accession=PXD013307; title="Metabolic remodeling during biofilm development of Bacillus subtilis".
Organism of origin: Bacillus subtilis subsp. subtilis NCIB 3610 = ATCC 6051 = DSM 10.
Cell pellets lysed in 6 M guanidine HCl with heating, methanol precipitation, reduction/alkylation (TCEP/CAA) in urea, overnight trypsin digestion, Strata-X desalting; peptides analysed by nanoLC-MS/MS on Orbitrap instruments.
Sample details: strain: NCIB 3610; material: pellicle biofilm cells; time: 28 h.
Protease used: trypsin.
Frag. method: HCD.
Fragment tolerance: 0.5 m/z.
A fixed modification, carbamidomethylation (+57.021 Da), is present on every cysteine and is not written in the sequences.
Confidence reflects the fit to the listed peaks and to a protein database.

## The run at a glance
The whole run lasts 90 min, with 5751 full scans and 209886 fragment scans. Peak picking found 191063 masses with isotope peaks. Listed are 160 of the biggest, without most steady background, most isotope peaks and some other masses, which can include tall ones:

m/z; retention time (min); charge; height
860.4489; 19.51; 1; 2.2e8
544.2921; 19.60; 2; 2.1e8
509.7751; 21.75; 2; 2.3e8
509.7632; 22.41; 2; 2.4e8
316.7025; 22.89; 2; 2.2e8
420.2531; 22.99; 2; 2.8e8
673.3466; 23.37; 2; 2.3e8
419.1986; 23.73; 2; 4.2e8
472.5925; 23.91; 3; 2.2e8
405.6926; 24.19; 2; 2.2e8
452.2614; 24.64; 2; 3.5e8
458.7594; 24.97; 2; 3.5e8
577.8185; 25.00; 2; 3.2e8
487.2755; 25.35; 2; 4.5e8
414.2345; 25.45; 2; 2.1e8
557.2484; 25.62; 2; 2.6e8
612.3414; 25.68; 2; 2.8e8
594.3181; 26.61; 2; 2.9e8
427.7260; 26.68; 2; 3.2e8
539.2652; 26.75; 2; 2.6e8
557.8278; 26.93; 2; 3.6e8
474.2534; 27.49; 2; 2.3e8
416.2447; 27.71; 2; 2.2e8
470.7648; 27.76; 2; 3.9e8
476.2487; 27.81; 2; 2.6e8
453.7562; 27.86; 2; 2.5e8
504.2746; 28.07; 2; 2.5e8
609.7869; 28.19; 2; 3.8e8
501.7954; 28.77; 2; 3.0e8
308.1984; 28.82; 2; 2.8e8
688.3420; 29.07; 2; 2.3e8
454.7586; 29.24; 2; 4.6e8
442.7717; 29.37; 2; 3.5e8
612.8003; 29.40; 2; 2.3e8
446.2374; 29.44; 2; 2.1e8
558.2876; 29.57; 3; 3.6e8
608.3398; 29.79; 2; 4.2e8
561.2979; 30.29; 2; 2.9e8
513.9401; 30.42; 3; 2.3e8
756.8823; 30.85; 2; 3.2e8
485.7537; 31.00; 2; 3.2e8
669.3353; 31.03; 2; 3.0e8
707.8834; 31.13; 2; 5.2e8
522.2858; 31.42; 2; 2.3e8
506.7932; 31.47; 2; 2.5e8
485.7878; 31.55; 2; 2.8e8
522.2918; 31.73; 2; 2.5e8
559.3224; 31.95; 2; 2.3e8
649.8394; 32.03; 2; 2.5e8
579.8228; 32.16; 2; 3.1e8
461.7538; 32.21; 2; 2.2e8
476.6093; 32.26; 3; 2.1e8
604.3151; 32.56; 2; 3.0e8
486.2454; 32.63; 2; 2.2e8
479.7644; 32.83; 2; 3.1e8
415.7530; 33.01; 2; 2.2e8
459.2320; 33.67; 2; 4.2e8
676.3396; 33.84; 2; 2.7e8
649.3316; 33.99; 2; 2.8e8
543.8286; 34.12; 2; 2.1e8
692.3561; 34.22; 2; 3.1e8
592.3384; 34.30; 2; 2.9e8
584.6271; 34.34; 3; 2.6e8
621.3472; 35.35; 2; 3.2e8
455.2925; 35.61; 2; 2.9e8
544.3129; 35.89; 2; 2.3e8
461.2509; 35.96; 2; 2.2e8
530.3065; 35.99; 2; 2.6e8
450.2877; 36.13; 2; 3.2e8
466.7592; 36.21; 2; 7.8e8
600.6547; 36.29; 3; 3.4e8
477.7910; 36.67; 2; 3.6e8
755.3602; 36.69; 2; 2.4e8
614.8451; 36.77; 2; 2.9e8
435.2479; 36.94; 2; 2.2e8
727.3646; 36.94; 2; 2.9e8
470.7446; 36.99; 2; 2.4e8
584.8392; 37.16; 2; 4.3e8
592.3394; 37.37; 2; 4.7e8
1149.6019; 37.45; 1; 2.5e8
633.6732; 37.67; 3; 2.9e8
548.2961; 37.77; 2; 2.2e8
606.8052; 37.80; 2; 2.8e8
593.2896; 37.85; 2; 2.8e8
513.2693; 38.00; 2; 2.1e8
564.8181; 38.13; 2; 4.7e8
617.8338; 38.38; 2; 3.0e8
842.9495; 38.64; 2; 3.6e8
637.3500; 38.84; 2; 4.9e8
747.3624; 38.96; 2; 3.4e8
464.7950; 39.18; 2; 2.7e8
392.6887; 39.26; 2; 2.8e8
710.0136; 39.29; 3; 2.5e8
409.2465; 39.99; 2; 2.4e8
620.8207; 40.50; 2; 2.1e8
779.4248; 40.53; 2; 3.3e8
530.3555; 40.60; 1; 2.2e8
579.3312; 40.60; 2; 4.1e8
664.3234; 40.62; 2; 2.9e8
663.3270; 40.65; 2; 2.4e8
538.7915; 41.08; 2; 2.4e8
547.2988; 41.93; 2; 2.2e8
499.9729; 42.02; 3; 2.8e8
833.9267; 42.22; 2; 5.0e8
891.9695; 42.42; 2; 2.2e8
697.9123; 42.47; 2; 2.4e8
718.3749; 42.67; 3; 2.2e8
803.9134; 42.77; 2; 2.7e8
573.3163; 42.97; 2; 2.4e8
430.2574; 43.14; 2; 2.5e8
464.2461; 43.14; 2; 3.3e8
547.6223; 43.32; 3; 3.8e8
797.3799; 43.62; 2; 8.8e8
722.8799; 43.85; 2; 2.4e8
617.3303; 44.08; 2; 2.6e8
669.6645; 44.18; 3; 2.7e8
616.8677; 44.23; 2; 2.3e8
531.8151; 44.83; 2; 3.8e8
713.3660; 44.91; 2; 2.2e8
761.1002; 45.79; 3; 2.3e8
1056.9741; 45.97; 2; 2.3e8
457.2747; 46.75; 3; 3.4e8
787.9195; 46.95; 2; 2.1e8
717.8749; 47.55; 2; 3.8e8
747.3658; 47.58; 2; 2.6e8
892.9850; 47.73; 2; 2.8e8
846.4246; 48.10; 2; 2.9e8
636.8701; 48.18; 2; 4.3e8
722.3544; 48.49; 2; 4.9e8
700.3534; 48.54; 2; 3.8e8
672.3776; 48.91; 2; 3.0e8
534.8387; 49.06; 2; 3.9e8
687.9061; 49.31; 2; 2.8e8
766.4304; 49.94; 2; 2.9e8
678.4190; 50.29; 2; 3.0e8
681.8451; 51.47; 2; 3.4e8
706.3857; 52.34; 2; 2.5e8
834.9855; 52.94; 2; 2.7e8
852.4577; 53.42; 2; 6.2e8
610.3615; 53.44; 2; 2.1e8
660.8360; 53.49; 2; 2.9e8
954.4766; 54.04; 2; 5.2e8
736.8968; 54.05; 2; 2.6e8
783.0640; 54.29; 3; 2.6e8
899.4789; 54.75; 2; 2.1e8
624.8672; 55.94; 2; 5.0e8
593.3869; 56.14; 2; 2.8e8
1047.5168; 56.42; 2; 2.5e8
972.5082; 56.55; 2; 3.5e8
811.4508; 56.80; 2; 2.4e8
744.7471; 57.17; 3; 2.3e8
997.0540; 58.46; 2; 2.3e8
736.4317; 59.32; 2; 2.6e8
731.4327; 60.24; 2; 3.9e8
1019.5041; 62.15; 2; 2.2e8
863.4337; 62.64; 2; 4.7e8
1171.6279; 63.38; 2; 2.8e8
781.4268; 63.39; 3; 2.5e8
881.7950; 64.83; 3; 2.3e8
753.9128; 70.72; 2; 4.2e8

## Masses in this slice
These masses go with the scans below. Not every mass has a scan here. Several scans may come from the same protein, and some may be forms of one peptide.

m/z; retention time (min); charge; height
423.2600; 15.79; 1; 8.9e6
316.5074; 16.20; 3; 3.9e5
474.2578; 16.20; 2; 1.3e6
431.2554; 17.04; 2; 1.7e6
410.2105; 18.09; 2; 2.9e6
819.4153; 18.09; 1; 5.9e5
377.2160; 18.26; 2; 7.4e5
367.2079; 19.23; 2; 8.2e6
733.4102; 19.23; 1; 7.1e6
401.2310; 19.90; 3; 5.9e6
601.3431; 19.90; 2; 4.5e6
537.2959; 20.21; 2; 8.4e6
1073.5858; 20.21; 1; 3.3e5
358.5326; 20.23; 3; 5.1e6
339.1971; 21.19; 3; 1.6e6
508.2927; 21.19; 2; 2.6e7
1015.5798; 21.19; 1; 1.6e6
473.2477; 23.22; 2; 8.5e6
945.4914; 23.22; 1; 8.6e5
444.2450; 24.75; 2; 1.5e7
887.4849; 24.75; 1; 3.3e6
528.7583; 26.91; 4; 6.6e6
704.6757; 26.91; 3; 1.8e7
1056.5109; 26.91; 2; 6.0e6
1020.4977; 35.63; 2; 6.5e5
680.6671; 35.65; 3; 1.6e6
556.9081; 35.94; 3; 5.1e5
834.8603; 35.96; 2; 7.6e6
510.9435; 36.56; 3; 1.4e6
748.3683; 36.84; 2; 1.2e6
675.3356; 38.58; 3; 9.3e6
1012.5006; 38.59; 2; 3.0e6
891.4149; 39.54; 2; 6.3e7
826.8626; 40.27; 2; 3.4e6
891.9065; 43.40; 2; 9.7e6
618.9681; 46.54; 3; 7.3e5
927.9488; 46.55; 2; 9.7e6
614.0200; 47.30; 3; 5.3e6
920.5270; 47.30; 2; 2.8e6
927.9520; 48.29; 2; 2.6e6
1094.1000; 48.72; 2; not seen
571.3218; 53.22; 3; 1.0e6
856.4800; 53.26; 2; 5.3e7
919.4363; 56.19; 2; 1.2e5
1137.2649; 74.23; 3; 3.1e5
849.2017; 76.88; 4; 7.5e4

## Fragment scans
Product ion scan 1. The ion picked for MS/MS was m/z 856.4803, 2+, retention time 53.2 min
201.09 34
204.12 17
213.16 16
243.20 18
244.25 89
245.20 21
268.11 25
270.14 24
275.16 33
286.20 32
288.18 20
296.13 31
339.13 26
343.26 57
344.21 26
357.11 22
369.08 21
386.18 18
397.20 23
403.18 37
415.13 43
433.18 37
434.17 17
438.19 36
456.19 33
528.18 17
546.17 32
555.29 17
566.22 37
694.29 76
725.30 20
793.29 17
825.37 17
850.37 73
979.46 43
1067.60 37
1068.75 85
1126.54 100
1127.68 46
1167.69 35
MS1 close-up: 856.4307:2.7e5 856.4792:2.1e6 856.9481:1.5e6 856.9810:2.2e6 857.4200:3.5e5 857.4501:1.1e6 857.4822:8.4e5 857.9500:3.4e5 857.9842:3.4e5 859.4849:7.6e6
Plausible peptides:
1. DSTELVGNEIVLVVPK, 90%
Source protein: Putative ABC transporter substrate-binding lipoprotein YvgL (yvgL, O32208)
Matched peaks: 244.25 -> y2, 343.26 -> y3, 555.29 -> y5, 1067.60 -> y10, 433.18 -> b4, 546.17 -> b5, 286.20 -> b3-H2O, 415.13 -> b4-H2O, 528.18 -> b5-H2O

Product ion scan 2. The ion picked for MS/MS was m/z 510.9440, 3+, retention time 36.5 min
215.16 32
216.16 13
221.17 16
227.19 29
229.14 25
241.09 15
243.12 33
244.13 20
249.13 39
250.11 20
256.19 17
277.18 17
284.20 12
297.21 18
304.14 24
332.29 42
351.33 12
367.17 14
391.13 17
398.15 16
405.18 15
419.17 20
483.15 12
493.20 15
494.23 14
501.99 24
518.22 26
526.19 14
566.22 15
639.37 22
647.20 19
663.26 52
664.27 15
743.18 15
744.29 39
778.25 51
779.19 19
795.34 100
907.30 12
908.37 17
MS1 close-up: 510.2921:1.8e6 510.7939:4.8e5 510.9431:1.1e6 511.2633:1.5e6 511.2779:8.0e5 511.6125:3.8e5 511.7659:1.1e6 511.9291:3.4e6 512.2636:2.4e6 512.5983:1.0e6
Plausible peptides:
1. IALGTPESVPAGAYGK, 60%
Source protein: Putative ABC transporter substrate-binding lipoprotein YvgL (yvgL, O32208), if the peptide is right
Matched peaks: 367.17 -> y3, 566.22 -> y6, 663.26 -> y7, 332.29 -> y7²⁺, 483.15 -> b10²⁺, 664.27 -> y7 13C

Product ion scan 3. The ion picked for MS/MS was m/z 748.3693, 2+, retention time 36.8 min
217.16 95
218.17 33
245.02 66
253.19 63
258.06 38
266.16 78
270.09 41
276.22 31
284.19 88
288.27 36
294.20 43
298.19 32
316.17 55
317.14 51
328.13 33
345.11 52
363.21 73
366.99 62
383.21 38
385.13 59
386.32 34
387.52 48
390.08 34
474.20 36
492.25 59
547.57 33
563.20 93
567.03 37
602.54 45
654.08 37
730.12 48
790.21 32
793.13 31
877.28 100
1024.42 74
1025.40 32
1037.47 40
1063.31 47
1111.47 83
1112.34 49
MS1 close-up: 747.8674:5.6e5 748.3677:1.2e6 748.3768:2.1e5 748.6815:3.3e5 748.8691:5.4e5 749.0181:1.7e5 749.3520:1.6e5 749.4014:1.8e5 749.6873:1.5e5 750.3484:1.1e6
Plausible peptides:
1. SPVTSFSNLAESEK, 99%
Source protein: Putative ABC transporter substrate-binding lipoprotein YvgL (yvgL, O32208)
Matched peaks: 276.22 -> y2, 363.21 -> y3, 492.25 -> y4, 563.20 -> y5, 790.21 -> y7, 877.28 -> y8, 1024.42 -> y9, 1111.47 -> y10, 284.19 -> b3, 385.13 -> b4, 1025.40 -> y9 13C, 1112.34 -> y10 13C

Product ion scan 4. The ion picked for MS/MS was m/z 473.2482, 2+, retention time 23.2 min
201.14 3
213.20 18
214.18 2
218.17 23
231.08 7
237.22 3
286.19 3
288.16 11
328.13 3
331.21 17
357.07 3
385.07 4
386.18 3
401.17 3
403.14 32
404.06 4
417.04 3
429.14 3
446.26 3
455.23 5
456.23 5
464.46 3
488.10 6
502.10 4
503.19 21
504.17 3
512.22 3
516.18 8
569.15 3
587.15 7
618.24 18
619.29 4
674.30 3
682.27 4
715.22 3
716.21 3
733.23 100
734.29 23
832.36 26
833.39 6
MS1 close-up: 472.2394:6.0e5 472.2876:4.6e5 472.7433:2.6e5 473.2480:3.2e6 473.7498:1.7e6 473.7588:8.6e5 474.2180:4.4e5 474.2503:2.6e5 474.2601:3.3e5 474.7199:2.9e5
Plausible peptides:
1. LVDDGDIAK, 99%
Source protein: Putative ABC transporter substrate-binding lipoprotein YvgL (yvgL, O32208)
Matched peaks: 218.17 -> y2, 331.21 -> y3, 446.26 -> y4, 503.19 -> y5, 618.24 -> y6, 733.23 -> y7, 832.36 -> y8, 213.20 -> b2, 328.13 -> b3, 201.14 -> y2-NH3, 429.14 -> y4-NH3, 715.22 -> y7-H2O, 504.17 -> y5 13C, 619.29 -> y6 13C, 734.29 -> y7 13C, 833.39 -> y8 13C

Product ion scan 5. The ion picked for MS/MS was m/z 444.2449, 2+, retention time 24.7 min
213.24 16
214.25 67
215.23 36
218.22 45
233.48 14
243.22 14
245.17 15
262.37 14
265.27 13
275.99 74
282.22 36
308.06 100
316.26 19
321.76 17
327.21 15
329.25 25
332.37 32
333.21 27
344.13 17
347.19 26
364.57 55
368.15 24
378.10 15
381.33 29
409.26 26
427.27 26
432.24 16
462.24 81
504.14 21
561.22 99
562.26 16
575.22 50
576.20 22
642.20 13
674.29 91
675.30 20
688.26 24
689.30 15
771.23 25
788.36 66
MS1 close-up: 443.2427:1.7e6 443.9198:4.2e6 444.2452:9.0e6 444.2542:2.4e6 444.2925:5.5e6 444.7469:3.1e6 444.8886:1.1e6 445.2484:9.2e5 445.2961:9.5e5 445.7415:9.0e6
Plausible peptides:
1. VNIVDEAK, 99%
Source protein: Putative ABC transporter substrate-binding lipoprotein YvgL (yvgL, O32208)
Matched peaks: 218.22 -> y2, 347.19 -> y3, 462.24 -> y4, 561.22 -> y5, 674.29 -> y6, 788.36 -> y7, 214.25 -> b2, 327.21 -> b3, 409.26 -> b4-NH3, 562.26 -> y5 13C, 675.30 -> y6 13C

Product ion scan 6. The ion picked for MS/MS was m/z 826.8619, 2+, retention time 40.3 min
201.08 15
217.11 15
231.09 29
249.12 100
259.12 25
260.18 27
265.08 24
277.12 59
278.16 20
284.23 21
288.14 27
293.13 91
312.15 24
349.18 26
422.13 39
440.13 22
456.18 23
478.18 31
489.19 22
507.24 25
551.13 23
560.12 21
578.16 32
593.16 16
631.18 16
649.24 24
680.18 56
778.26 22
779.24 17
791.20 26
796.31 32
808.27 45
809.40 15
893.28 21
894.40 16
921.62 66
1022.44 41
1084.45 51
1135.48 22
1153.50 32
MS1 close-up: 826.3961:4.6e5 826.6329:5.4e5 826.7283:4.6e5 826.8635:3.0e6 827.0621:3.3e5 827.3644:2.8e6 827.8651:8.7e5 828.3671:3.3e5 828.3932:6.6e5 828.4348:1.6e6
Plausible peptides:
1. EFYEYLQSDEAMK, 99%
Source protein: Putative ABC transporter substrate-binding lipoprotein YvgL (yvgL, O32208)
Matched peaks: 278.16 -> y2, 349.18 -> y3, 478.18 -> y4, 593.16 -> y5, 680.18 -> y6, 808.27 -> y7, 1084.45 -> y9, 277.12 -> b2, 440.13 -> b3, 260.18 -> y2-H2O, 791.20 -> y7-NH3, 259.12 -> b2-H2O, 422.13 -> b3-H2O, 551.13 -> b4-H2O, 249.12 -> a2, 809.40 -> y7 13C

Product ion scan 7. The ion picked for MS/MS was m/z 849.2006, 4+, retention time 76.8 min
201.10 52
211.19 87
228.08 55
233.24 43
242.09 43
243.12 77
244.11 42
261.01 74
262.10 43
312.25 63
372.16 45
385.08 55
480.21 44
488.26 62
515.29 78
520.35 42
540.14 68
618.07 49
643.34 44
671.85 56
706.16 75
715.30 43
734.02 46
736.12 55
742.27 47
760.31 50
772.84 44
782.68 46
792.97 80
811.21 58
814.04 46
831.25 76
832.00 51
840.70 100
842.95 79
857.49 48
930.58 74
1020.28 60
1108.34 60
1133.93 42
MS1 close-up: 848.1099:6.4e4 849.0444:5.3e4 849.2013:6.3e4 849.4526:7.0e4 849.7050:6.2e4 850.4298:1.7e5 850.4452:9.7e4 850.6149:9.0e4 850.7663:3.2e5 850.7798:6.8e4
Plausible peptides:
1. ISVQGTGMGVPSISIYVNELIQSYDVQNLIR, 90%
Source protein: Purine nucleoside phosphorylase DeoD-type (deoD, O34925)
Matched peaks: 515.29 -> y4, 742.27 -> y6, 857.49 -> y7, 1020.28 -> y8, 201.10 -> b2, 831.25 -> b9, 930.58 -> b10, 643.34 -> y5 or b7

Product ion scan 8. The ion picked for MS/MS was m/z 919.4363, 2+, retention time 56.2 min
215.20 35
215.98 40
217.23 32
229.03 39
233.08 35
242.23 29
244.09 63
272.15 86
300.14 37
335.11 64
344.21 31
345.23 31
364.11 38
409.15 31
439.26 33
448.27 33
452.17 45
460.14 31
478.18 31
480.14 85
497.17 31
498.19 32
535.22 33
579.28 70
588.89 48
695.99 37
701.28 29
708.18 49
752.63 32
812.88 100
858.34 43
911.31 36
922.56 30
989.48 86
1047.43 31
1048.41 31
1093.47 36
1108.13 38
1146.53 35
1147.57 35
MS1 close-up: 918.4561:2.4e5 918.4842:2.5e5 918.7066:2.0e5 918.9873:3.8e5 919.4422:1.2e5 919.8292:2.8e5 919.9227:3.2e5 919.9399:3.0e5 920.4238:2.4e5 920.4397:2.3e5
Plausible peptides:
1. (-17.03)-QISQGAGADLFFSAAEDK, 60%
Source protein: Putative ABC transporter substrate-binding lipoprotein YvgL (yvgL, O32208), if the peptide is right
Matched peaks: 497.17 -> b5

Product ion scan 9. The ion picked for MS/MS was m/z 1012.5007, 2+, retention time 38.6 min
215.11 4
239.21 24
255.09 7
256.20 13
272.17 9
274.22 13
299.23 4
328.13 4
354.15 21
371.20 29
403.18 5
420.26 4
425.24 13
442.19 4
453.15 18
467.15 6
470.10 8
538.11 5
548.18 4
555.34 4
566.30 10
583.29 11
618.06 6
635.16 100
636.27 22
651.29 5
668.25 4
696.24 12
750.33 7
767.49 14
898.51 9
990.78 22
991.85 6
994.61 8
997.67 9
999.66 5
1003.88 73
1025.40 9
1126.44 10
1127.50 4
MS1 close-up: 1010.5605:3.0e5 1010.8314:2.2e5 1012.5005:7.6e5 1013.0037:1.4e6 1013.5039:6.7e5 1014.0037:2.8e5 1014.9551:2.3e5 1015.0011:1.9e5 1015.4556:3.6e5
Plausible peptides:
1. VRDVILAMTSSTDSQMNR, 99%
Source protein: Purine nucleoside phosphorylase DeoD-type (deoD, O34925)
Matched peaks: 420.26 -> y3, 548.18 -> y4, 635.16 -> y5, 1025.40 -> y9, 1126.44 -> y10, 256.20 -> b2, 371.20 -> b3, 470.10 -> b4, 583.29 -> b5, 767.49 -> b7, 898.51 -> b8, 999.66 -> b9, 272.17 -> y2-NH3, 403.18 -> y3-NH3, 239.21 -> b2-NH3, 354.15 -> b3-NH3, 453.15 -> b4-NH3, 566.30 -> b5-NH3, 442.19 -> a4, 555.34 -> a5, 1003.88 -> parent-H2O²⁺, 636.27 -> y5 13C, 1127.50 -> y10 13C

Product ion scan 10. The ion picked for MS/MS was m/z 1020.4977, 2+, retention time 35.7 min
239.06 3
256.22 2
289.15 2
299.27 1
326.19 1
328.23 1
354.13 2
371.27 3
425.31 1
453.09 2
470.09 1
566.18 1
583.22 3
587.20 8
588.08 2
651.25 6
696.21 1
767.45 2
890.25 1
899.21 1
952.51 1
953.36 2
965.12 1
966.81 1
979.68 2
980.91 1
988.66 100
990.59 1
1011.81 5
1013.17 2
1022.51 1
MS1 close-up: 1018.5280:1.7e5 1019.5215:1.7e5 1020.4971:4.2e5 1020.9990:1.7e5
Against scan 9, the neutral mass is about 15.99 Da heavier. Recurring here: that scan's b3 and b5. Shifted by that mass: that scan's y5 to 651.25.
Plausible peptides:
1. VRDVILAMTSSTDSQM(+15.99)NR, 95%
2. VRDVILAM(+15.99)TSSTDSQMNR, 5%
The site of the modification is ambiguous.
Source protein: Purine nucleoside phosphorylase DeoD-type (deoD, O34925)
Matched peaks under the best match: 651.25 -> y5, 371.27 -> b3, 583.22 -> b5, 587.20 -> b11²⁺, 239.06 -> b2-NH3, 354.13 -> b3-NH3, 453.09 -> b4-NH3

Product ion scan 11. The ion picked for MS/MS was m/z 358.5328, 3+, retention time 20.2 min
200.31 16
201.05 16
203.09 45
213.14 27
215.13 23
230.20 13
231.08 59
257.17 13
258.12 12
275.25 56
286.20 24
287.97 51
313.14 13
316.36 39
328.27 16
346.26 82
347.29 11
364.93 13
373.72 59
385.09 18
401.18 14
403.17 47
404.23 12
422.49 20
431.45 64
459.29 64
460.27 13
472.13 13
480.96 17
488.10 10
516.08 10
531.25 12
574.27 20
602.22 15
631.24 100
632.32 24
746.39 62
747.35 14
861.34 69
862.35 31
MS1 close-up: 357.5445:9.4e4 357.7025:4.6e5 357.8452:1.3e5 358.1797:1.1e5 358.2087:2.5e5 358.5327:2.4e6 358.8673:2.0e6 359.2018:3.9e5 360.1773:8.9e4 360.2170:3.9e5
Against scan 4, the neutral mass is about 128.09 Da heavier. The peaks in common include scan 4's b2. Shifted by that mass: that scan's y2 to 346.26 (y3 here), y3 to 459.29 (y4 here), y4 to 574.27 (y5 here), y5 to 631.24 (y6 here), y6 to 746.39 (y7 here).
Plausible peptides:
1. LVDDGDIAKK, 99%
Source protein: Putative ABC transporter substrate-binding lipoprotein YvgL (yvgL, O32208)
Matched peaks: 275.25 -> y2, 346.26 -> y3, 459.29 -> y4, 230.20 -> y4²⁺, 574.27 -> y5, 631.24 -> y6, 316.36 -> y6²⁺, 746.39 -> y7, 373.72 -> y7²⁺, 861.34 -> y8, 431.45 -> y8²⁺, 480.96 -> y9²⁺, 213.14 -> b2, 257.17 -> y2-H2O, 287.97 -> y5²⁺ or y8³⁺, 328.27 -> b3 or y3-H2O, 364.93 -> b7²⁺ or y7-H2O²⁺, 460.27 -> y4 13C, 632.32 -> y6 13C, 747.35 -> y7 13C, 862.35 -> y8 13C

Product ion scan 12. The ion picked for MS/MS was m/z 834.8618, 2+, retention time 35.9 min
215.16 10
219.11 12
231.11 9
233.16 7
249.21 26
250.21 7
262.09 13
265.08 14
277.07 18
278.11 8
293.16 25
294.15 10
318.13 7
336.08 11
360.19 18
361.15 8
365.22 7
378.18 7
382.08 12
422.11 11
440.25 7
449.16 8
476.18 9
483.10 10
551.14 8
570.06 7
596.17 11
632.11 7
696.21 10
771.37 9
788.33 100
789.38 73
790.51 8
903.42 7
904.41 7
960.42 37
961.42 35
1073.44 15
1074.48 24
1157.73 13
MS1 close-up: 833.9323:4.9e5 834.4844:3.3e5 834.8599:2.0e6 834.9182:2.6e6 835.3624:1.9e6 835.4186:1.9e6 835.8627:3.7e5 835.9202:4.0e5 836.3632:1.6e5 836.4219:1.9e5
Against scan 6, this peptide measures about 16.00 Da heavier. Shared peaks include that scan's b2 and b3. Shifted by that mass: that scan's y3 to 365.22, y6 to 696.21.
Plausible peptides:
1. EFYEYLQSDEAM(+15.99)K, 90%
Source protein: Putative ABC transporter substrate-binding lipoprotein YvgL (yvgL, O32208)
Matched peaks: 365.22 -> y3, 696.21 -> y6, 277.07 -> b2, 440.25 -> b3, 476.18 -> y4-H2O, 422.11 -> b3-H2O, 551.14 -> b4-H2O, 249.21 -> a2

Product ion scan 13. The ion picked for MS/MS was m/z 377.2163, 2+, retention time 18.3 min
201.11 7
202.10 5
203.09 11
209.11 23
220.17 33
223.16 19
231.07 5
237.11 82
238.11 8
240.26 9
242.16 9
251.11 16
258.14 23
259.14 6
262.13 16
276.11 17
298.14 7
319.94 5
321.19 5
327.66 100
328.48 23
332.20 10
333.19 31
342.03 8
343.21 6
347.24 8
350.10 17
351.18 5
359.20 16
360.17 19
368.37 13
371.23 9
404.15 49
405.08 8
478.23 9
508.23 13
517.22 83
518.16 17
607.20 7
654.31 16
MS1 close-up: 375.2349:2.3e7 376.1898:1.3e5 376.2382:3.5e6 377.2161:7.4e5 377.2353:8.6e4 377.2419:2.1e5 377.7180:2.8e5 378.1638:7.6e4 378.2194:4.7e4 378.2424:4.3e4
Plausible peptides:
1. VHIGAEK, 99%
Source protein: Purine nucleoside phosphorylase DeoD-type (deoD, O34925)
Matched peaks: 276.11 -> y2, 347.24 -> y3, 404.15 -> y4, 517.22 -> y5, 654.31 -> y6, 327.66 -> y6²⁺, 237.11 -> b2, 350.10 -> b3, 478.23 -> b5, 607.20 -> b6, 258.14 -> y2-H2O, 332.20 -> b3-H2O, 209.11 -> a2, 368.37 -> parent-H2O²⁺, 351.18 -> b3 13C, 405.08 -> y4 13C, 518.16 -> y5 13C

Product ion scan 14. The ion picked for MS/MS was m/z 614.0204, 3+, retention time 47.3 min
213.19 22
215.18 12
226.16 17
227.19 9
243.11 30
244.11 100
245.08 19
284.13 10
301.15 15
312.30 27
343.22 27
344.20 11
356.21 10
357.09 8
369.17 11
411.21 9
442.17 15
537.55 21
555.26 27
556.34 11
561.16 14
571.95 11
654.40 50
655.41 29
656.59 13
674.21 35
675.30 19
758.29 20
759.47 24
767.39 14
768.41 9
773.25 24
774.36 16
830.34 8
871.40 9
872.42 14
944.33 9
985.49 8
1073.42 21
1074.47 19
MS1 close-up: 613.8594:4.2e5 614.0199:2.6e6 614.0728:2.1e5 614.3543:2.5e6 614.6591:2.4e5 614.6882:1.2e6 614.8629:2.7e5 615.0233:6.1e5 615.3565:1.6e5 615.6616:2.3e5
Relative to scan 1, this peptide measures about 128.09 Da heavier. Recurring here: scan 1's y2, y3 and y5. Moved by the same mass: that scan's b4 to 561.16 (b5 here), b5 to 674.21 (b6 here).
Plausible peptides:
1. KDSTELVGNEIVLVVPK, 99%
Source protein: Putative ABC transporter substrate-binding lipoprotein YvgL (yvgL, O32208)
Matched peaks: 244.11 -> y2, 343.22 -> y3, 442.17 -> y4, 555.26 -> y5, 654.40 -> y6, 767.39 -> y7, 561.16 -> b5, 674.21 -> b6, 773.25 -> b7, 830.34 -> b8, 944.33 -> b9, 1073.42 -> b10, 556.34 -> y5 13C, 675.30 -> b6 13C

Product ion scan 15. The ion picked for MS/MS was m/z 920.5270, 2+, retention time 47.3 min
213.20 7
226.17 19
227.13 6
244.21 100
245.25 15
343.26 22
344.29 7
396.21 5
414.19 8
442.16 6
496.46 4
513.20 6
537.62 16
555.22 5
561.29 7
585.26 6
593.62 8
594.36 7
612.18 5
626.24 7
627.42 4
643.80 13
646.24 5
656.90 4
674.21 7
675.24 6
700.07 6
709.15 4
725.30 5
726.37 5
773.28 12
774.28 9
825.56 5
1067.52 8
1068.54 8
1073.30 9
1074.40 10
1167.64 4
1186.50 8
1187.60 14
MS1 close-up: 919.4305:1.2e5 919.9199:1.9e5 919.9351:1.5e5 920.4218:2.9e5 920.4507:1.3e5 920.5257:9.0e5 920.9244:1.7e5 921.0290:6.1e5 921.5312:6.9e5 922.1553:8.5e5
The same neutral mass as scan 14, in a different charge state and at about the same time. The peaks in common include that scan's b5, b6, b7, b10, y3, y4 and y5.
Plausible peptides:
1. KDSTELVGNEIVLVVPK, 99%
Source protein: Putative ABC transporter substrate-binding lipoprotein YvgL (yvgL, O32208)
Matched peaks: 343.26 -> y3, 442.16 -> y4, 555.22 -> y5, 1067.52 -> y10, 561.29 -> b5, 674.21 -> b6, 773.28 -> b7, 1073.30 -> b10, 1186.50 -> b11, 643.80 -> b12²⁺, 414.19 -> b4-H2O, 646.24 -> a6, 226.17 -> b2-H2O or y2-H2O, 244.21 -> y2 or b2

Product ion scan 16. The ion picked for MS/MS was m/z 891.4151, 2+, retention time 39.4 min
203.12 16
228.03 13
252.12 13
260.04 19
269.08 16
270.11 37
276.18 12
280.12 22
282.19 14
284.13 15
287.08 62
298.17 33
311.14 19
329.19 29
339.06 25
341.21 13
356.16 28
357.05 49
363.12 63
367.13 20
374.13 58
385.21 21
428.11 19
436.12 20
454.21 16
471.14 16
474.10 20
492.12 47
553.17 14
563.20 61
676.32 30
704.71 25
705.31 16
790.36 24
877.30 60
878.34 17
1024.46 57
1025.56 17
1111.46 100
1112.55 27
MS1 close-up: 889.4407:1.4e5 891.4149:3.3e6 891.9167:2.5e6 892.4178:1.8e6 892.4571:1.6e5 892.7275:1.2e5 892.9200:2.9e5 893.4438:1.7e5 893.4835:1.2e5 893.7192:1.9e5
Relative to scan 3, the neutral mass is about 286.09 Da heavier. The peaks in common include scan 3's y2, y3, y4, y5, y7, y8, y9 and y10.
Plausible peptides:
1. NGDSPVTSFSNLAESEK, 99%
Source protein: Putative ABC transporter substrate-binding lipoprotein YvgL (yvgL, O32208)
Matched peaks: 276.18 -> y2, 363.12 -> y3, 492.12 -> y4, 563.20 -> y5, 676.32 -> y6, 790.36 -> y7, 877.30 -> y8, 1024.46 -> y9, 1111.46 -> y10, 704.71 -> y13²⁺, 287.08 -> b3, 374.13 -> b4, 471.14 -> b5, 474.10 -> y4-H2O, 269.08 -> b3-H2O, 270.11 -> b3-NH3, 356.16 -> b4-H2O, 357.05 -> b4-NH3, 454.21 -> b5-NH3, 553.17 -> b6-NH3, 878.34 -> y8 13C, 1025.56 -> y9 13C, 1112.55 -> y10 13C

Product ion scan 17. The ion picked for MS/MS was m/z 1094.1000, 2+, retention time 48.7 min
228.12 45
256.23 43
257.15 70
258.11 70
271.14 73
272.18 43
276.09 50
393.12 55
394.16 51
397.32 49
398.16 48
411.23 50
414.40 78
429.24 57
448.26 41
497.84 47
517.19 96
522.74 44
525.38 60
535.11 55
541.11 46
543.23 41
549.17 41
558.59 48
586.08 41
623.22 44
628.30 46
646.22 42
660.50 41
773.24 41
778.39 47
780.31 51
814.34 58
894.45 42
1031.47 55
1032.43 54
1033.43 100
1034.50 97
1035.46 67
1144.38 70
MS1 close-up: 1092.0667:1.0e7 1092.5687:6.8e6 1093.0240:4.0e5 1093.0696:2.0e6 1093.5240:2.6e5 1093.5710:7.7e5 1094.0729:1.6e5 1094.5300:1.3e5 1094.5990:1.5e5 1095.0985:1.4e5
Plausible peptides:
1. KVTLTISAAASAQDALEEIQK, 90%
Source protein: Putative ABC transporter substrate-binding lipoprotein YvgL (yvgL, O32208)
Matched peaks: 517.19 -> y4, 646.22 -> y5, 1144.38 -> y10, 228.12 -> b2, 543.23 -> b5, 814.34 -> b8

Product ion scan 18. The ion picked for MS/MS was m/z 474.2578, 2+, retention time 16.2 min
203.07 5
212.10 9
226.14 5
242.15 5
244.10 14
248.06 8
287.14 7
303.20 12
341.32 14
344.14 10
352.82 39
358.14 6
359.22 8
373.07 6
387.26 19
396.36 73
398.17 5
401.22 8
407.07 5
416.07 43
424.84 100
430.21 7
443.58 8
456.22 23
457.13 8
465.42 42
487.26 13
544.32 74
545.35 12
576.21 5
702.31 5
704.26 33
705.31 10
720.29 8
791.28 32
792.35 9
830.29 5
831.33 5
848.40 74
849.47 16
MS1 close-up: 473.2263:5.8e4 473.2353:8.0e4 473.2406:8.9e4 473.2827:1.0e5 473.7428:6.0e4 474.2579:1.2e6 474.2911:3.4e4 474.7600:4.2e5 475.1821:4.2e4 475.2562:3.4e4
Plausible peptides:
1. VGSCGAIRK, 99%
Source protein: Purine nucleoside phosphorylase DeoD-type (deoD, O34925)
Matched peaks: 303.20 -> y2, 487.26 -> y4, 544.32 -> y5, 704.26 -> y6, 352.82 -> y6²⁺, 791.28 -> y7, 396.36 -> y7²⁺, 848.40 -> y8, 424.84 -> y8²⁺, 244.10 -> b3, 401.22 -> b8²⁺, 398.17 -> y3-H2O, 387.26 -> y7-H2O²⁺, 830.29 -> y8-H2O, 831.33 -> y8-NH3, 226.14 -> b3-H2O, 465.42 -> parent-H2O²⁺, 545.35 -> y5 13C, 705.31 -> y6 13C, 792.35 -> y7 13C, 849.47 -> y8 13C

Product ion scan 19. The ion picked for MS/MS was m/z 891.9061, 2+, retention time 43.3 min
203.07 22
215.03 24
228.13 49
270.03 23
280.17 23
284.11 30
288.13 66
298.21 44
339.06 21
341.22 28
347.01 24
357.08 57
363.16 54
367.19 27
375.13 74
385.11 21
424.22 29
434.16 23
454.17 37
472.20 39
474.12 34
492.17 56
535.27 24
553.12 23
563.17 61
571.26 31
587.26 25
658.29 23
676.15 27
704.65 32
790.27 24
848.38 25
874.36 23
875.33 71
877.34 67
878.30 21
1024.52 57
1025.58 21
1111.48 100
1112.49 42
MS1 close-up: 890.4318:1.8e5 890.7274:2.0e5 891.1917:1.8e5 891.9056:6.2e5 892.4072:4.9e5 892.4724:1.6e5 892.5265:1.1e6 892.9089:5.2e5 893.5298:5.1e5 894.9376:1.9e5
Compared with scan 16, this peptide measures about 0.98 Da heavier. Shared peaks include scan 16's y3, y4, y5, y7, y8, y9 and y10.
Plausible peptides:
1. N(+0.98)GDSPVTSFSNLAESEK, 98%
Source protein: Putative ABC transporter substrate-binding lipoprotein YvgL (yvgL, O32208)
Matched peaks: 363.16 -> y3, 492.17 -> y4, 563.17 -> y5, 790.27 -> y7, 877.34 -> y8, 1024.52 -> y9, 1111.48 -> y10, 288.13 -> b3, 375.13 -> b4, 472.20 -> b5, 571.26 -> b6, 658.29 -> y6-H2O, 270.03 -> b3-H2O, 357.08 -> b4-H2O, 454.17 -> b5-H2O, 553.12 -> b6-H2O, 347.01 -> a4, 878.30 -> y8 13C, 1025.58 -> y9 13C, 1112.49 -> y10 13C

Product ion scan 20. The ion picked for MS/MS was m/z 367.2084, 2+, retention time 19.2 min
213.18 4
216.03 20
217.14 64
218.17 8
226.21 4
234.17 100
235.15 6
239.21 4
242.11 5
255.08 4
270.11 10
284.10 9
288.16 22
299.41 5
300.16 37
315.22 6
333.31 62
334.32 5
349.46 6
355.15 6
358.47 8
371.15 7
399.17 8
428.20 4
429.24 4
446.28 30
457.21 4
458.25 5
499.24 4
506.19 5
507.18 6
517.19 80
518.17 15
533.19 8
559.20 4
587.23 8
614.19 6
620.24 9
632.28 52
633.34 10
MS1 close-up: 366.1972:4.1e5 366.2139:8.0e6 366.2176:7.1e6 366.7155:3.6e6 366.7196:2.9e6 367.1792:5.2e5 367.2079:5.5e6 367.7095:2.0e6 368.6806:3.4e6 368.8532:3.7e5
Plausible peptides:
1. TDALVSK, 99%
Source protein: Putative ABC transporter substrate-binding lipoprotein YvgL (yvgL, O32208)
Matched peaks: 234.17 -> y2, 333.31 -> y3, 446.28 -> y4, 517.19 -> y5, 632.28 -> y6, 217.14 -> b2, 288.16 -> b3, 587.23 -> b6, 216.03 -> y2-H2O, 315.22 -> y3-H2O, 428.20 -> y4-H2O, 429.24 -> y4-NH3, 499.24 -> y5-H2O, 270.11 -> b3-H2O, 518.17 -> y5 13C, 633.34 -> y6 13C

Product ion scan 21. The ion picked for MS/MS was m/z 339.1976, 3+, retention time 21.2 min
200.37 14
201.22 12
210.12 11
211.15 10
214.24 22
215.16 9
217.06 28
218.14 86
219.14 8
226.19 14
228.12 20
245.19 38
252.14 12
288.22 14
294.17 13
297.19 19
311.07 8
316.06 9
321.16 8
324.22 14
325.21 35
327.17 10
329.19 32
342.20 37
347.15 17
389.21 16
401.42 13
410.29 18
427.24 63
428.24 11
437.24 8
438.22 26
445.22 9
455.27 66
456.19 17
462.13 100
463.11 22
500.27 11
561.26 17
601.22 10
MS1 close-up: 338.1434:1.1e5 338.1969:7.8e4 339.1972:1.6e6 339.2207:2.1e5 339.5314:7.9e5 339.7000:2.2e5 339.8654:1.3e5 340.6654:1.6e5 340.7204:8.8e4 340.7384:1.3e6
Compared with scan 5, this peptide measures about 128.10 Da heavier. The peaks in common include scan 5's y2, y3, y4 and y5. Shifted by that mass: that scan's b2 to 342.20 (b3 here), b3 to 455.27 (b4 here).
Plausible peptides:
1. KVNIVDEAK, 99%
Source protein: Putative ABC transporter substrate-binding lipoprotein YvgL (yvgL, O32208)
Matched peaks: 218.14 -> y2, 347.15 -> y3, 462.13 -> y4, 561.26 -> y5, 342.20 -> b3, 455.27 -> b4, 210.12 -> b2-H2O, 324.22 -> b3-H2O, 437.24 -> b4-H2O, 228.12 -> b2 or b4²⁺, 456.19 -> b4 13C, 463.11 -> y4 13C

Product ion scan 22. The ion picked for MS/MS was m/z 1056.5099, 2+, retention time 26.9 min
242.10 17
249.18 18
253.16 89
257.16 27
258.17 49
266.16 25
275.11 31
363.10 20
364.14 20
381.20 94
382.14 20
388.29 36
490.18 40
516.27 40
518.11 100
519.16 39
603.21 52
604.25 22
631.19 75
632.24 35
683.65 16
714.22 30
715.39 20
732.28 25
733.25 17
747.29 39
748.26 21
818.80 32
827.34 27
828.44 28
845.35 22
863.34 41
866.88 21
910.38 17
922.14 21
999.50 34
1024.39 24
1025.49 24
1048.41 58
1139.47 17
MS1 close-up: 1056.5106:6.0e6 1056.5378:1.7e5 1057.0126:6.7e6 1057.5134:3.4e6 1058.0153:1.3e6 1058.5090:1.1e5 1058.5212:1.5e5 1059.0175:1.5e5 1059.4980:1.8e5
Plausible peptides:
1. DHQHITIQDNYGSSGALQK, 99%
Source protein: Putative ABC transporter substrate-binding lipoprotein YvgL (yvgL, O32208)
Matched peaks: 275.11 -> y2, 388.29 -> y3, 516.27 -> y5, 603.21 -> y6, 747.29 -> y8, 910.38 -> y9, 1024.39 -> y10, 1139.47 -> y11, 866.88 -> y16²⁺, 253.16 -> b2, 381.20 -> b3, 518.11 -> b4, 631.19 -> b5, 732.28 -> b6, 845.35 -> b7, 257.16 -> y2-H2O, 363.10 -> b3-H2O, 364.14 -> b3-NH3, 714.22 -> b6-H2O, 827.34 -> b7-H2O, 828.44 -> b7-NH3, 490.18 -> a4, 1048.41 -> parent-NH3²⁺, 382.14 -> b3 13C, 519.16 -> b4 13C, 604.25 -> y6 13C, 632.24 -> b5 13C, 748.26 -> y8 13C

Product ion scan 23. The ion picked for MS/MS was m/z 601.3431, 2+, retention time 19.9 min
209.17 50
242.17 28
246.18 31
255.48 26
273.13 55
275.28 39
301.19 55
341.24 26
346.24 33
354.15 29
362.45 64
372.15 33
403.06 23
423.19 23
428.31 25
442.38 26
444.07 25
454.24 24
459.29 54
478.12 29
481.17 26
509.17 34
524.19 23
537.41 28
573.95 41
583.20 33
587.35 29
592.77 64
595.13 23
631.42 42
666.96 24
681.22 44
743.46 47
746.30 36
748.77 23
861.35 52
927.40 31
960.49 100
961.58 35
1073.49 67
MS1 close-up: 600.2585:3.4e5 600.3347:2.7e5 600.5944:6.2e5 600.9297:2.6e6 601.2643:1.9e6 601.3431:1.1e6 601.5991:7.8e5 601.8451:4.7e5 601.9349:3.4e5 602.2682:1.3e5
Relative to scan 11, this peptide measures about 128.10 Da heavier. Shared peaks include that scan's y2, y3, y4, y6, y7, y8 and y9²⁺. Moved by the same mass: that scan's b2 to 341.24 (b3 here).
Plausible peptides:
1. KLVDDGDIAKK, 99%
Source protein: Putative ABC transporter substrate-binding lipoprotein YvgL (yvgL, O32208)
Matched peaks: 275.28 -> y2, 346.24 -> y3, 459.29 -> y4, 631.42 -> y6, 746.30 -> y7, 861.35 -> y8, 960.49 -> y9, 481.17 -> y9²⁺, 1073.49 -> y10, 537.41 -> y10²⁺, 242.17 -> b2, 341.24 -> b3, 743.46 -> b7, 372.15 -> b7²⁺, 927.40 -> b9, 442.38 -> y4-NH3, 428.31 -> a4, 961.58 -> y9 13C

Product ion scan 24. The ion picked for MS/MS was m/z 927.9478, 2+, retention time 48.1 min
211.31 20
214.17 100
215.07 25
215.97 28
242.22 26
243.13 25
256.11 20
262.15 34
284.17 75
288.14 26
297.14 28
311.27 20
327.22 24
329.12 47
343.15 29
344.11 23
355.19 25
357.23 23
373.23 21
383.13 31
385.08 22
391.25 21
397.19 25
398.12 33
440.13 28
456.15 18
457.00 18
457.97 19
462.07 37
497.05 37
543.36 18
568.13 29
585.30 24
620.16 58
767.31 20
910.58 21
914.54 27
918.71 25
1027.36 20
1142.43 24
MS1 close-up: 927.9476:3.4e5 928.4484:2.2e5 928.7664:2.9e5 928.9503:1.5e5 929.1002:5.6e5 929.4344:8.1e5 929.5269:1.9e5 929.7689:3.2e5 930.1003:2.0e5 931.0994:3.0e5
Plausible peptides:
1. QISQGAGADLFFSAAEDK, 99%
Source protein: Putative ABC transporter substrate-binding lipoprotein YvgL (yvgL, O32208)
Matched peaks: 262.15 -> y2, 391.25 -> y3, 462.07 -> y4, 620.16 -> y6, 767.31 -> y7, 914.54 -> y8, 1027.36 -> y9, 1142.43 -> y10, 242.22 -> b2, 329.12 -> b3, 457.00 -> b4, 585.30 -> b6, 373.23 -> y3-H2O, 311.27 -> b3-H2O, 440.13 -> b4-NH3, 568.13 -> b6-NH3, 214.17 -> a2

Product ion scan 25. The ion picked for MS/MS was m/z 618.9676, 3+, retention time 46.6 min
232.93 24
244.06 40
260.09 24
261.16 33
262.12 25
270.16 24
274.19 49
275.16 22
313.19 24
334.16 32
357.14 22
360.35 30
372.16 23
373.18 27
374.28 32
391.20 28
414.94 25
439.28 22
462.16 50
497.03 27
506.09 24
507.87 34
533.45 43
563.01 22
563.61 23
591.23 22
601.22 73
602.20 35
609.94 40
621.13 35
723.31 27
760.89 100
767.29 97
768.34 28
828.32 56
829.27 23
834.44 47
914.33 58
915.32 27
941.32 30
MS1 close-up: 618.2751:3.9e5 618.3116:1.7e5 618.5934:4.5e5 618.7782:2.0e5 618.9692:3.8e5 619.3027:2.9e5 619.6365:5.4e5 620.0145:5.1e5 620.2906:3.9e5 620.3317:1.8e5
Same neutral mass as scan 24, at another charge, but 2 min earlier. The peaks in common include that scan's y2, y3, y4, y7 and y8.
Plausible peptides:
1. QISQGAGADLFFSAAEDK, 90%
Source protein: Putative ABC transporter substrate-binding lipoprotein YvgL (yvgL, O32208)
Matched peaks: 262.12 -> y2, 391.20 -> y3, 462.16 -> y4, 767.29 -> y7, 914.33 -> y8, 357.14 -> b8²⁺, 828.32 -> b9, 414.94 -> b9²⁺, 941.32 -> b10, 373.18 -> y3-H2O, 768.34 -> y7 13C, 829.27 -> b9 13C, 915.32 -> y8 13C

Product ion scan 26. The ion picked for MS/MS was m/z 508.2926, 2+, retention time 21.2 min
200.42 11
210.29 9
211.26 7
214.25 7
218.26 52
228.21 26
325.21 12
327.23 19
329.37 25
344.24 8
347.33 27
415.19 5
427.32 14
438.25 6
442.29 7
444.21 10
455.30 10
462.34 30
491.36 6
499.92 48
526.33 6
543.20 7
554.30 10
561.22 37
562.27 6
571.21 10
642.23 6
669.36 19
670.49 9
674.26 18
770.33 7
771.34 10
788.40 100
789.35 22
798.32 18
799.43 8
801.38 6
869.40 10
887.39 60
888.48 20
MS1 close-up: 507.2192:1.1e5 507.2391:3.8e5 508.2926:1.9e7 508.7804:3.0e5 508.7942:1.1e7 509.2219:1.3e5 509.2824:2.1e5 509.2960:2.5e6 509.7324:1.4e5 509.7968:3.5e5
The same neutral mass as scan 21, at another charge and at about the same time. The peaks in common include scan 21's b4, y2, y3, y4 and y5.
Plausible peptides:
1. KVNIVDEAK, 99%
Source protein: Putative ABC transporter substrate-binding lipoprotein YvgL (yvgL, O32208)
Matched peaks: 218.26 -> y2, 347.33 -> y3, 462.34 -> y4, 561.22 -> y5, 674.26 -> y6, 788.40 -> y7, 887.39 -> y8, 228.21 -> b2, 455.30 -> b4, 554.30 -> b5, 669.36 -> b6, 798.32 -> b7, 869.40 -> b8, 543.20 -> y5-H2O, 771.34 -> y7-NH3, 210.29 -> b2-H2O, 325.21 -> b3-NH3, 438.25 -> b4-NH3, 526.33 -> a5, 444.21 -> y4-H2O or y8²⁺, 562.27 -> y5 13C, 670.49 -> b6 13C, 789.35 -> y7 13C, 799.43 -> b7 13C, 888.48 -> y8 13C

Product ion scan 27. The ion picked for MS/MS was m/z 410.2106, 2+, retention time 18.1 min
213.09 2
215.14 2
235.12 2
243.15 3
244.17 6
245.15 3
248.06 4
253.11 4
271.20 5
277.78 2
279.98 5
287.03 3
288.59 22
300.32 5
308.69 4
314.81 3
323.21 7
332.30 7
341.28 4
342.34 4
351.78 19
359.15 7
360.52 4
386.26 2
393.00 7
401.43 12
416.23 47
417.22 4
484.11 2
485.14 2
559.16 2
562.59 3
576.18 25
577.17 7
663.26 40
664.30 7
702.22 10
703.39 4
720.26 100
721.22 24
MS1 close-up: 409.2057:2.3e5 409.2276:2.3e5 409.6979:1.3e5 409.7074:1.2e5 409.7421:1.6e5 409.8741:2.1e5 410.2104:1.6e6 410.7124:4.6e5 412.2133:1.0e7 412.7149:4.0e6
Relative to scan 18, this peptide measures about 128.09 Da lighter. The peaks in common include that scan's b3. Moved by the same mass, divided by the ion's charge: that scan's y4 to 359.15 (y3 here), y5 to 416.23 (y4 here), y6 to 576.18 (y5 here), y6²⁺ to 288.59 (y5²⁺ here), y7 to 663.26 (y6 here).
Plausible peptides:
1. VGSCGAIR, 99%
Source protein: Purine nucleoside phosphorylase DeoD-type (deoD, O34925)
Matched peaks: 359.15 -> y3, 416.23 -> y4, 576.18 -> y5, 288.59 -> y5²⁺, 663.26 -> y6, 720.26 -> y7, 244.17 -> b3, 271.20 -> y2-NH3, 559.16 -> y5-NH3, 702.22 -> y7-H2O, 351.78 -> y7-H2O²⁺, 401.43 -> parent-H2O²⁺, 417.22 -> y4 13C, 577.17 -> y5 13C, 664.30 -> y6 13C, 703.39 -> y7-H2O 13C, 721.22 -> y7 13C

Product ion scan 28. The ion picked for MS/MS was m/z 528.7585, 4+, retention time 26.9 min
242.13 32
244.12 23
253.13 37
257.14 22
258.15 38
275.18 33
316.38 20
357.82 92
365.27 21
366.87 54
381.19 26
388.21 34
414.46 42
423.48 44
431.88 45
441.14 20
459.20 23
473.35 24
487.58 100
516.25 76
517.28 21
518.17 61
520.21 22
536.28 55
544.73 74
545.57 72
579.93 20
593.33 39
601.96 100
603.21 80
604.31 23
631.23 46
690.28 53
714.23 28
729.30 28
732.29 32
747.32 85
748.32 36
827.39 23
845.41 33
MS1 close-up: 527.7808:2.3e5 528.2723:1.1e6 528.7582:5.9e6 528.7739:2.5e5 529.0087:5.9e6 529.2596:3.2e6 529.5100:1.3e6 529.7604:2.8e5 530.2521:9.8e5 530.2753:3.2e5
The same neutral mass as scan 22, at another charge and at about the same time. Recurring here: scan 22's b4, b5, b6, b7, y2, y3, y5 and y8.
Plausible peptides:
1. DHQHITIQDNYGSSGALQK, 99%
Source protein: Putative ABC transporter substrate-binding lipoprotein YvgL (yvgL, O32208)
Matched peaks: 275.18 -> y2, 388.21 -> y3, 459.20 -> y4, 516.25 -> y5, 690.28 -> y7, 747.32 -> y8, 253.13 -> b2, 381.19 -> b3, 518.17 -> b4, 631.23 -> b5, 316.38 -> b5²⁺, 732.29 -> b6, 366.87 -> b6²⁺, 845.41 -> b7, 544.73 -> b9²⁺, 601.96 -> b10²⁺, 257.14 -> y2-H2O, 441.14 -> y4-H2O, 729.30 -> y8-H2O, 714.23 -> b6-H2O, 827.39 -> b7-H2O or b15²⁺, 517.28 -> y5 13C, 748.32 -> y8 13C

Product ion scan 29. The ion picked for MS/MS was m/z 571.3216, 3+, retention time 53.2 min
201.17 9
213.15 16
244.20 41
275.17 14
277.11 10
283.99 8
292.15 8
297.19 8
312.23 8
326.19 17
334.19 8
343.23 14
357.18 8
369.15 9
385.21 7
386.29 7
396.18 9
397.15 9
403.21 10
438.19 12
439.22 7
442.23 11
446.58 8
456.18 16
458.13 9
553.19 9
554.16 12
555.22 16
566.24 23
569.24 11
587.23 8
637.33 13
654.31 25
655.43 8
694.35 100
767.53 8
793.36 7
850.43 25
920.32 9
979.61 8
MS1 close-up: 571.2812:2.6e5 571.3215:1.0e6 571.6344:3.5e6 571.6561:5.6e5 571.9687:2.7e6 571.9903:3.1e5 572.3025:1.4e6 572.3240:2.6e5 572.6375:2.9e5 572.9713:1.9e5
Same neutral mass as scan 1, in a different charge state and at about the same time. The peaks in common include scan 1's y2, y3 and y5.
Plausible peptides:
1. DSTELVGNEIVLVVPK, 90%
Source protein: Putative ABC transporter substrate-binding lipoprotein YvgL (yvgL, O32208)
Matched peaks: 244.20 -> y2, 343.23 -> y3, 442.23 -> y4, 555.22 -> y5, 654.31 -> y6, 767.53 -> y7, 326.19 -> y3-NH3, 637.33 -> y6-NH3, 655.43 -> y6 13C

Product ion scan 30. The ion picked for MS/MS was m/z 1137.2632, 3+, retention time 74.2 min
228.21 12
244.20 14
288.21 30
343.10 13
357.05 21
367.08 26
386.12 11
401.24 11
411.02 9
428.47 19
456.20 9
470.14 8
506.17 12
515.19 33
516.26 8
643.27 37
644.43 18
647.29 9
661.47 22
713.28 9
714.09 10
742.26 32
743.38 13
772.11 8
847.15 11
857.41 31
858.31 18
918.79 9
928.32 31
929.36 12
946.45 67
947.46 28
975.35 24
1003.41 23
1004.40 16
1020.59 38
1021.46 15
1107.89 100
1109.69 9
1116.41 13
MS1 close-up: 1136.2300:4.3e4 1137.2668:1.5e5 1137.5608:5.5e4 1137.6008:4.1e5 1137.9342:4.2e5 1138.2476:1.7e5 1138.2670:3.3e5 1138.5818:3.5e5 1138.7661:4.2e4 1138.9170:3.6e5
Compared with scan 7, this peptide measures about 15.99 Da heavier. Recurring here: that scan's y4, y6, y7 and y8. Moved by the same mass: that scan's b10 to 946.45.
Plausible peptides:
1. ISVQGTGM(+15.99)GVPSISIYVNELIQSYDVQNLIR, 90%
Source protein: Purine nucleoside phosphorylase DeoD-type (deoD, O34925)
Matched peaks: 288.21 -> y2, 401.24 -> y3, 515.19 -> y4, 742.26 -> y6, 857.41 -> y7, 1020.59 -> y8, 1107.89 -> y9, 946.45 -> b10, 1003.41 -> y8-NH3, 928.32 -> b10-H2O, 643.27 -> y5 or b7, 516.26 -> y4 13C, 743.38 -> y6 13C, 858.31 -> y7 13C, 929.36 -> b10-H2O 13C, 947.46 -> b10 13C, 1004.40 -> y8-NH3 13C, 1021.46 -> y8 13C

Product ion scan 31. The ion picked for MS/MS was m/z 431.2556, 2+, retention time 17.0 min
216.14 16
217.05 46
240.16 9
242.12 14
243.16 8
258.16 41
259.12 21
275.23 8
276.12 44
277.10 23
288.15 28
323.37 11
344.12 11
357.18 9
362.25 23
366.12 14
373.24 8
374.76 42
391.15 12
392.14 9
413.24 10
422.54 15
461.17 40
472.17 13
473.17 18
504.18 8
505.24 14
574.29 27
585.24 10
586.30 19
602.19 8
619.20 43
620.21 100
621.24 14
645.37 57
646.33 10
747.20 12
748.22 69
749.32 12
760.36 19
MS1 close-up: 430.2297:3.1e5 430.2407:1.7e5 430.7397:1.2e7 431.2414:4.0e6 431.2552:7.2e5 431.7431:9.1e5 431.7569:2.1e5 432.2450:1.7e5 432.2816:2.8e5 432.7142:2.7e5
Compared with scan 20, the neutral mass is about 128.09 Da heavier. Shared peaks include that scan's b2 and b3. Moved by the same mass: that scan's y2 to 362.25 (y3 here), y3 to 461.17 (y4 here), y4 to 574.29 (y5 here), y5 to 645.37 (y6 here), y6 to 760.36 (y7 here).
Plausible peptides:
1. TDALVSKK, 99%
Source protein: Putative ABC transporter substrate-binding lipoprotein YvgL (yvgL, O32208)
Matched peaks: 275.23 -> y2, 362.25 -> y3, 461.17 -> y4, 574.29 -> y5, 645.37 -> y6, 323.37 -> y6²⁺, 760.36 -> y7, 217.05 -> b2, 288.15 -> b3, 344.12 -> y3-H2O, 422.54 -> parent-H2O²⁺, 646.33 -> y6 13C

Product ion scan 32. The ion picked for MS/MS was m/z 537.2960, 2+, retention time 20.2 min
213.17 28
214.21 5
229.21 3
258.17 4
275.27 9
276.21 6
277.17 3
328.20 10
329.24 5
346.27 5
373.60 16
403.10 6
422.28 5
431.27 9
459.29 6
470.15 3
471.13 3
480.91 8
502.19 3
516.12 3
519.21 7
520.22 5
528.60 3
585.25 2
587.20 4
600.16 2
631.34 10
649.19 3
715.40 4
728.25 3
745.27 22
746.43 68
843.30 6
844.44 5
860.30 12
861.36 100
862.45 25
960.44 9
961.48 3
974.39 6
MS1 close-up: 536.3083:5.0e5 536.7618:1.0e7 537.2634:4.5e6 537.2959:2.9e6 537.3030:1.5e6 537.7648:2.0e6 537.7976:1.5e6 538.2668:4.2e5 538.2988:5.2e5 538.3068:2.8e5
Same neutral mass as scan 11, at another charge and at about the same time. The peaks in common include that scan's y3, y4, y6, y7, y7²⁺, y8, y8²⁺ and y9²⁺.
Plausible peptides:
1. LVDDGDIAKK, 99%
Source protein: Putative ABC transporter substrate-binding lipoprotein YvgL (yvgL, O32208)
Matched peaks: 275.27 -> y2, 346.27 -> y3, 459.29 -> y4, 631.34 -> y6, 746.43 -> y7, 373.60 -> y7²⁺, 861.36 -> y8, 431.27 -> y8²⁺, 960.44 -> y9, 480.91 -> y9²⁺, 213.17 -> b2, 328.20 -> b3, 258.17 -> y2-NH3, 862.45 -> y8 13C, 961.48 -> y9 13C

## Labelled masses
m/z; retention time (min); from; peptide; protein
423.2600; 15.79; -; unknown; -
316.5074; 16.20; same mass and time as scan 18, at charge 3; VGSCGAIRK; deoD
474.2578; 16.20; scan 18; VGSCGAIRK; deoD
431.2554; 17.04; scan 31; TDALVSKK; yvgL
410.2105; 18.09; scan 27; VGSCGAIR; deoD
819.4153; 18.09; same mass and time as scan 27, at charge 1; VGSCGAIR; deoD
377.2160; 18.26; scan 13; VHIGAEK; deoD
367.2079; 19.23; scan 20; TDALVSK; yvgL
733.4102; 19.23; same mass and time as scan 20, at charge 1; TDALVSK; yvgL
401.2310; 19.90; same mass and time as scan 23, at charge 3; KLVDDGDIAKK; yvgL
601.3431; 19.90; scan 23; KLVDDGDIAKK; yvgL
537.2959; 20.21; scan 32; LVDDGDIAKK; yvgL
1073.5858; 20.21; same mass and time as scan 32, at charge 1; LVDDGDIAKK; yvgL
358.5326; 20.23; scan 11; LVDDGDIAKK; yvgL
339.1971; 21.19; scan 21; KVNIVDEAK; yvgL
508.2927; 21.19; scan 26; KVNIVDEAK; yvgL
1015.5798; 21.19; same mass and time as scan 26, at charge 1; KVNIVDEAK; yvgL
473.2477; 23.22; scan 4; LVDDGDIAK; yvgL
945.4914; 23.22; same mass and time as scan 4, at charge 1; LVDDGDIAK; yvgL
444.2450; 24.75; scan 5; VNIVDEAK; yvgL
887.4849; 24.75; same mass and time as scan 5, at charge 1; VNIVDEAK; yvgL
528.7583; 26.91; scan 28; DHQHITIQDNYGSSGALQK; yvgL
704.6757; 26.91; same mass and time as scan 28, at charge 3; DHQHITIQDNYGSSGALQK; yvgL
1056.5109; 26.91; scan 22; DHQHITIQDNYGSSGALQK; yvgL
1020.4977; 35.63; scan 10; VRDVILAMTSSTDSQM(+15.99)NR (site uncertain); deoD
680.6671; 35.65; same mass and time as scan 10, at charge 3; VRDVILAMTSSTDSQM(+15.99)NR (site uncertain); deoD
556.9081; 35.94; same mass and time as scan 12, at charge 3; EFYEYLQSDEAM(+15.99)K; yvgL
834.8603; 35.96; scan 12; EFYEYLQSDEAM(+15.99)K; yvgL
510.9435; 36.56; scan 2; IALGTPESVPAGAYGK (uncertain); yvgL, if the peptide is right
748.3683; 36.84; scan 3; SPVTSFSNLAESEK; yvgL
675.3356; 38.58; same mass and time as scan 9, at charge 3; VRDVILAMTSSTDSQMNR; deoD
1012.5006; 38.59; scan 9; VRDVILAMTSSTDSQMNR; deoD
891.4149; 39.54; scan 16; NGDSPVTSFSNLAESEK; yvgL
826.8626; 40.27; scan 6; EFYEYLQSDEAMK; yvgL
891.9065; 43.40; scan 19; N(+0.98)GDSPVTSFSNLAESEK; yvgL
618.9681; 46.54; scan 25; QISQGAGADLFFSAAEDK; yvgL
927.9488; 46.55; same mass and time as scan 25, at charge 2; QISQGAGADLFFSAAEDK; yvgL
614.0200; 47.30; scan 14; KDSTELVGNEIVLVVPK; yvgL
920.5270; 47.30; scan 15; KDSTELVGNEIVLVVPK; yvgL
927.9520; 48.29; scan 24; QISQGAGADLFFSAAEDK; yvgL
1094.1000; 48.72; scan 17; KVTLTISAAASAQDALEEIQK; yvgL
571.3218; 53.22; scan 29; DSTELVGNEIVLVVPK; yvgL
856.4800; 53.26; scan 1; DSTELVGNEIVLVVPK; yvgL
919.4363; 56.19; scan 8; (-17.03)-QISQGAGADLFFSAAEDK (uncertain); yvgL, if the peptide is right
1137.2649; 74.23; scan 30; ISVQGTGM(+15.99)GVPSISIYVNELIQSYDVQNLIR; deoD
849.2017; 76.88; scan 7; ISVQGTGMGVPSISIYVNELIQSYDVQNLIR; deoD

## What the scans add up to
- Scans 1, 3, 4, 5, 6, 11, 12, 14, 15, 16, 17, 19, 20, 21, 22, 23, 24, 25, 26, 28, 29, 31 and 32: 15 peptides of Putative ABC transporter substrate-binding lipoprotein YvgL (yvgL, O32208). These scans cover residues 33-53, 58-94, 97-140, 198-213 and 238-250 of its 260 residues. Scans 2 and 8 may belong here too.
- Scans 7, 9, 10, 13, 18, 27 and 30: 5 peptides of Purine nucleoside phosphorylase DeoD-type (deoD, O34925). These scans cover residues 3-9, 57-96 and 100-117 of its 233 residues.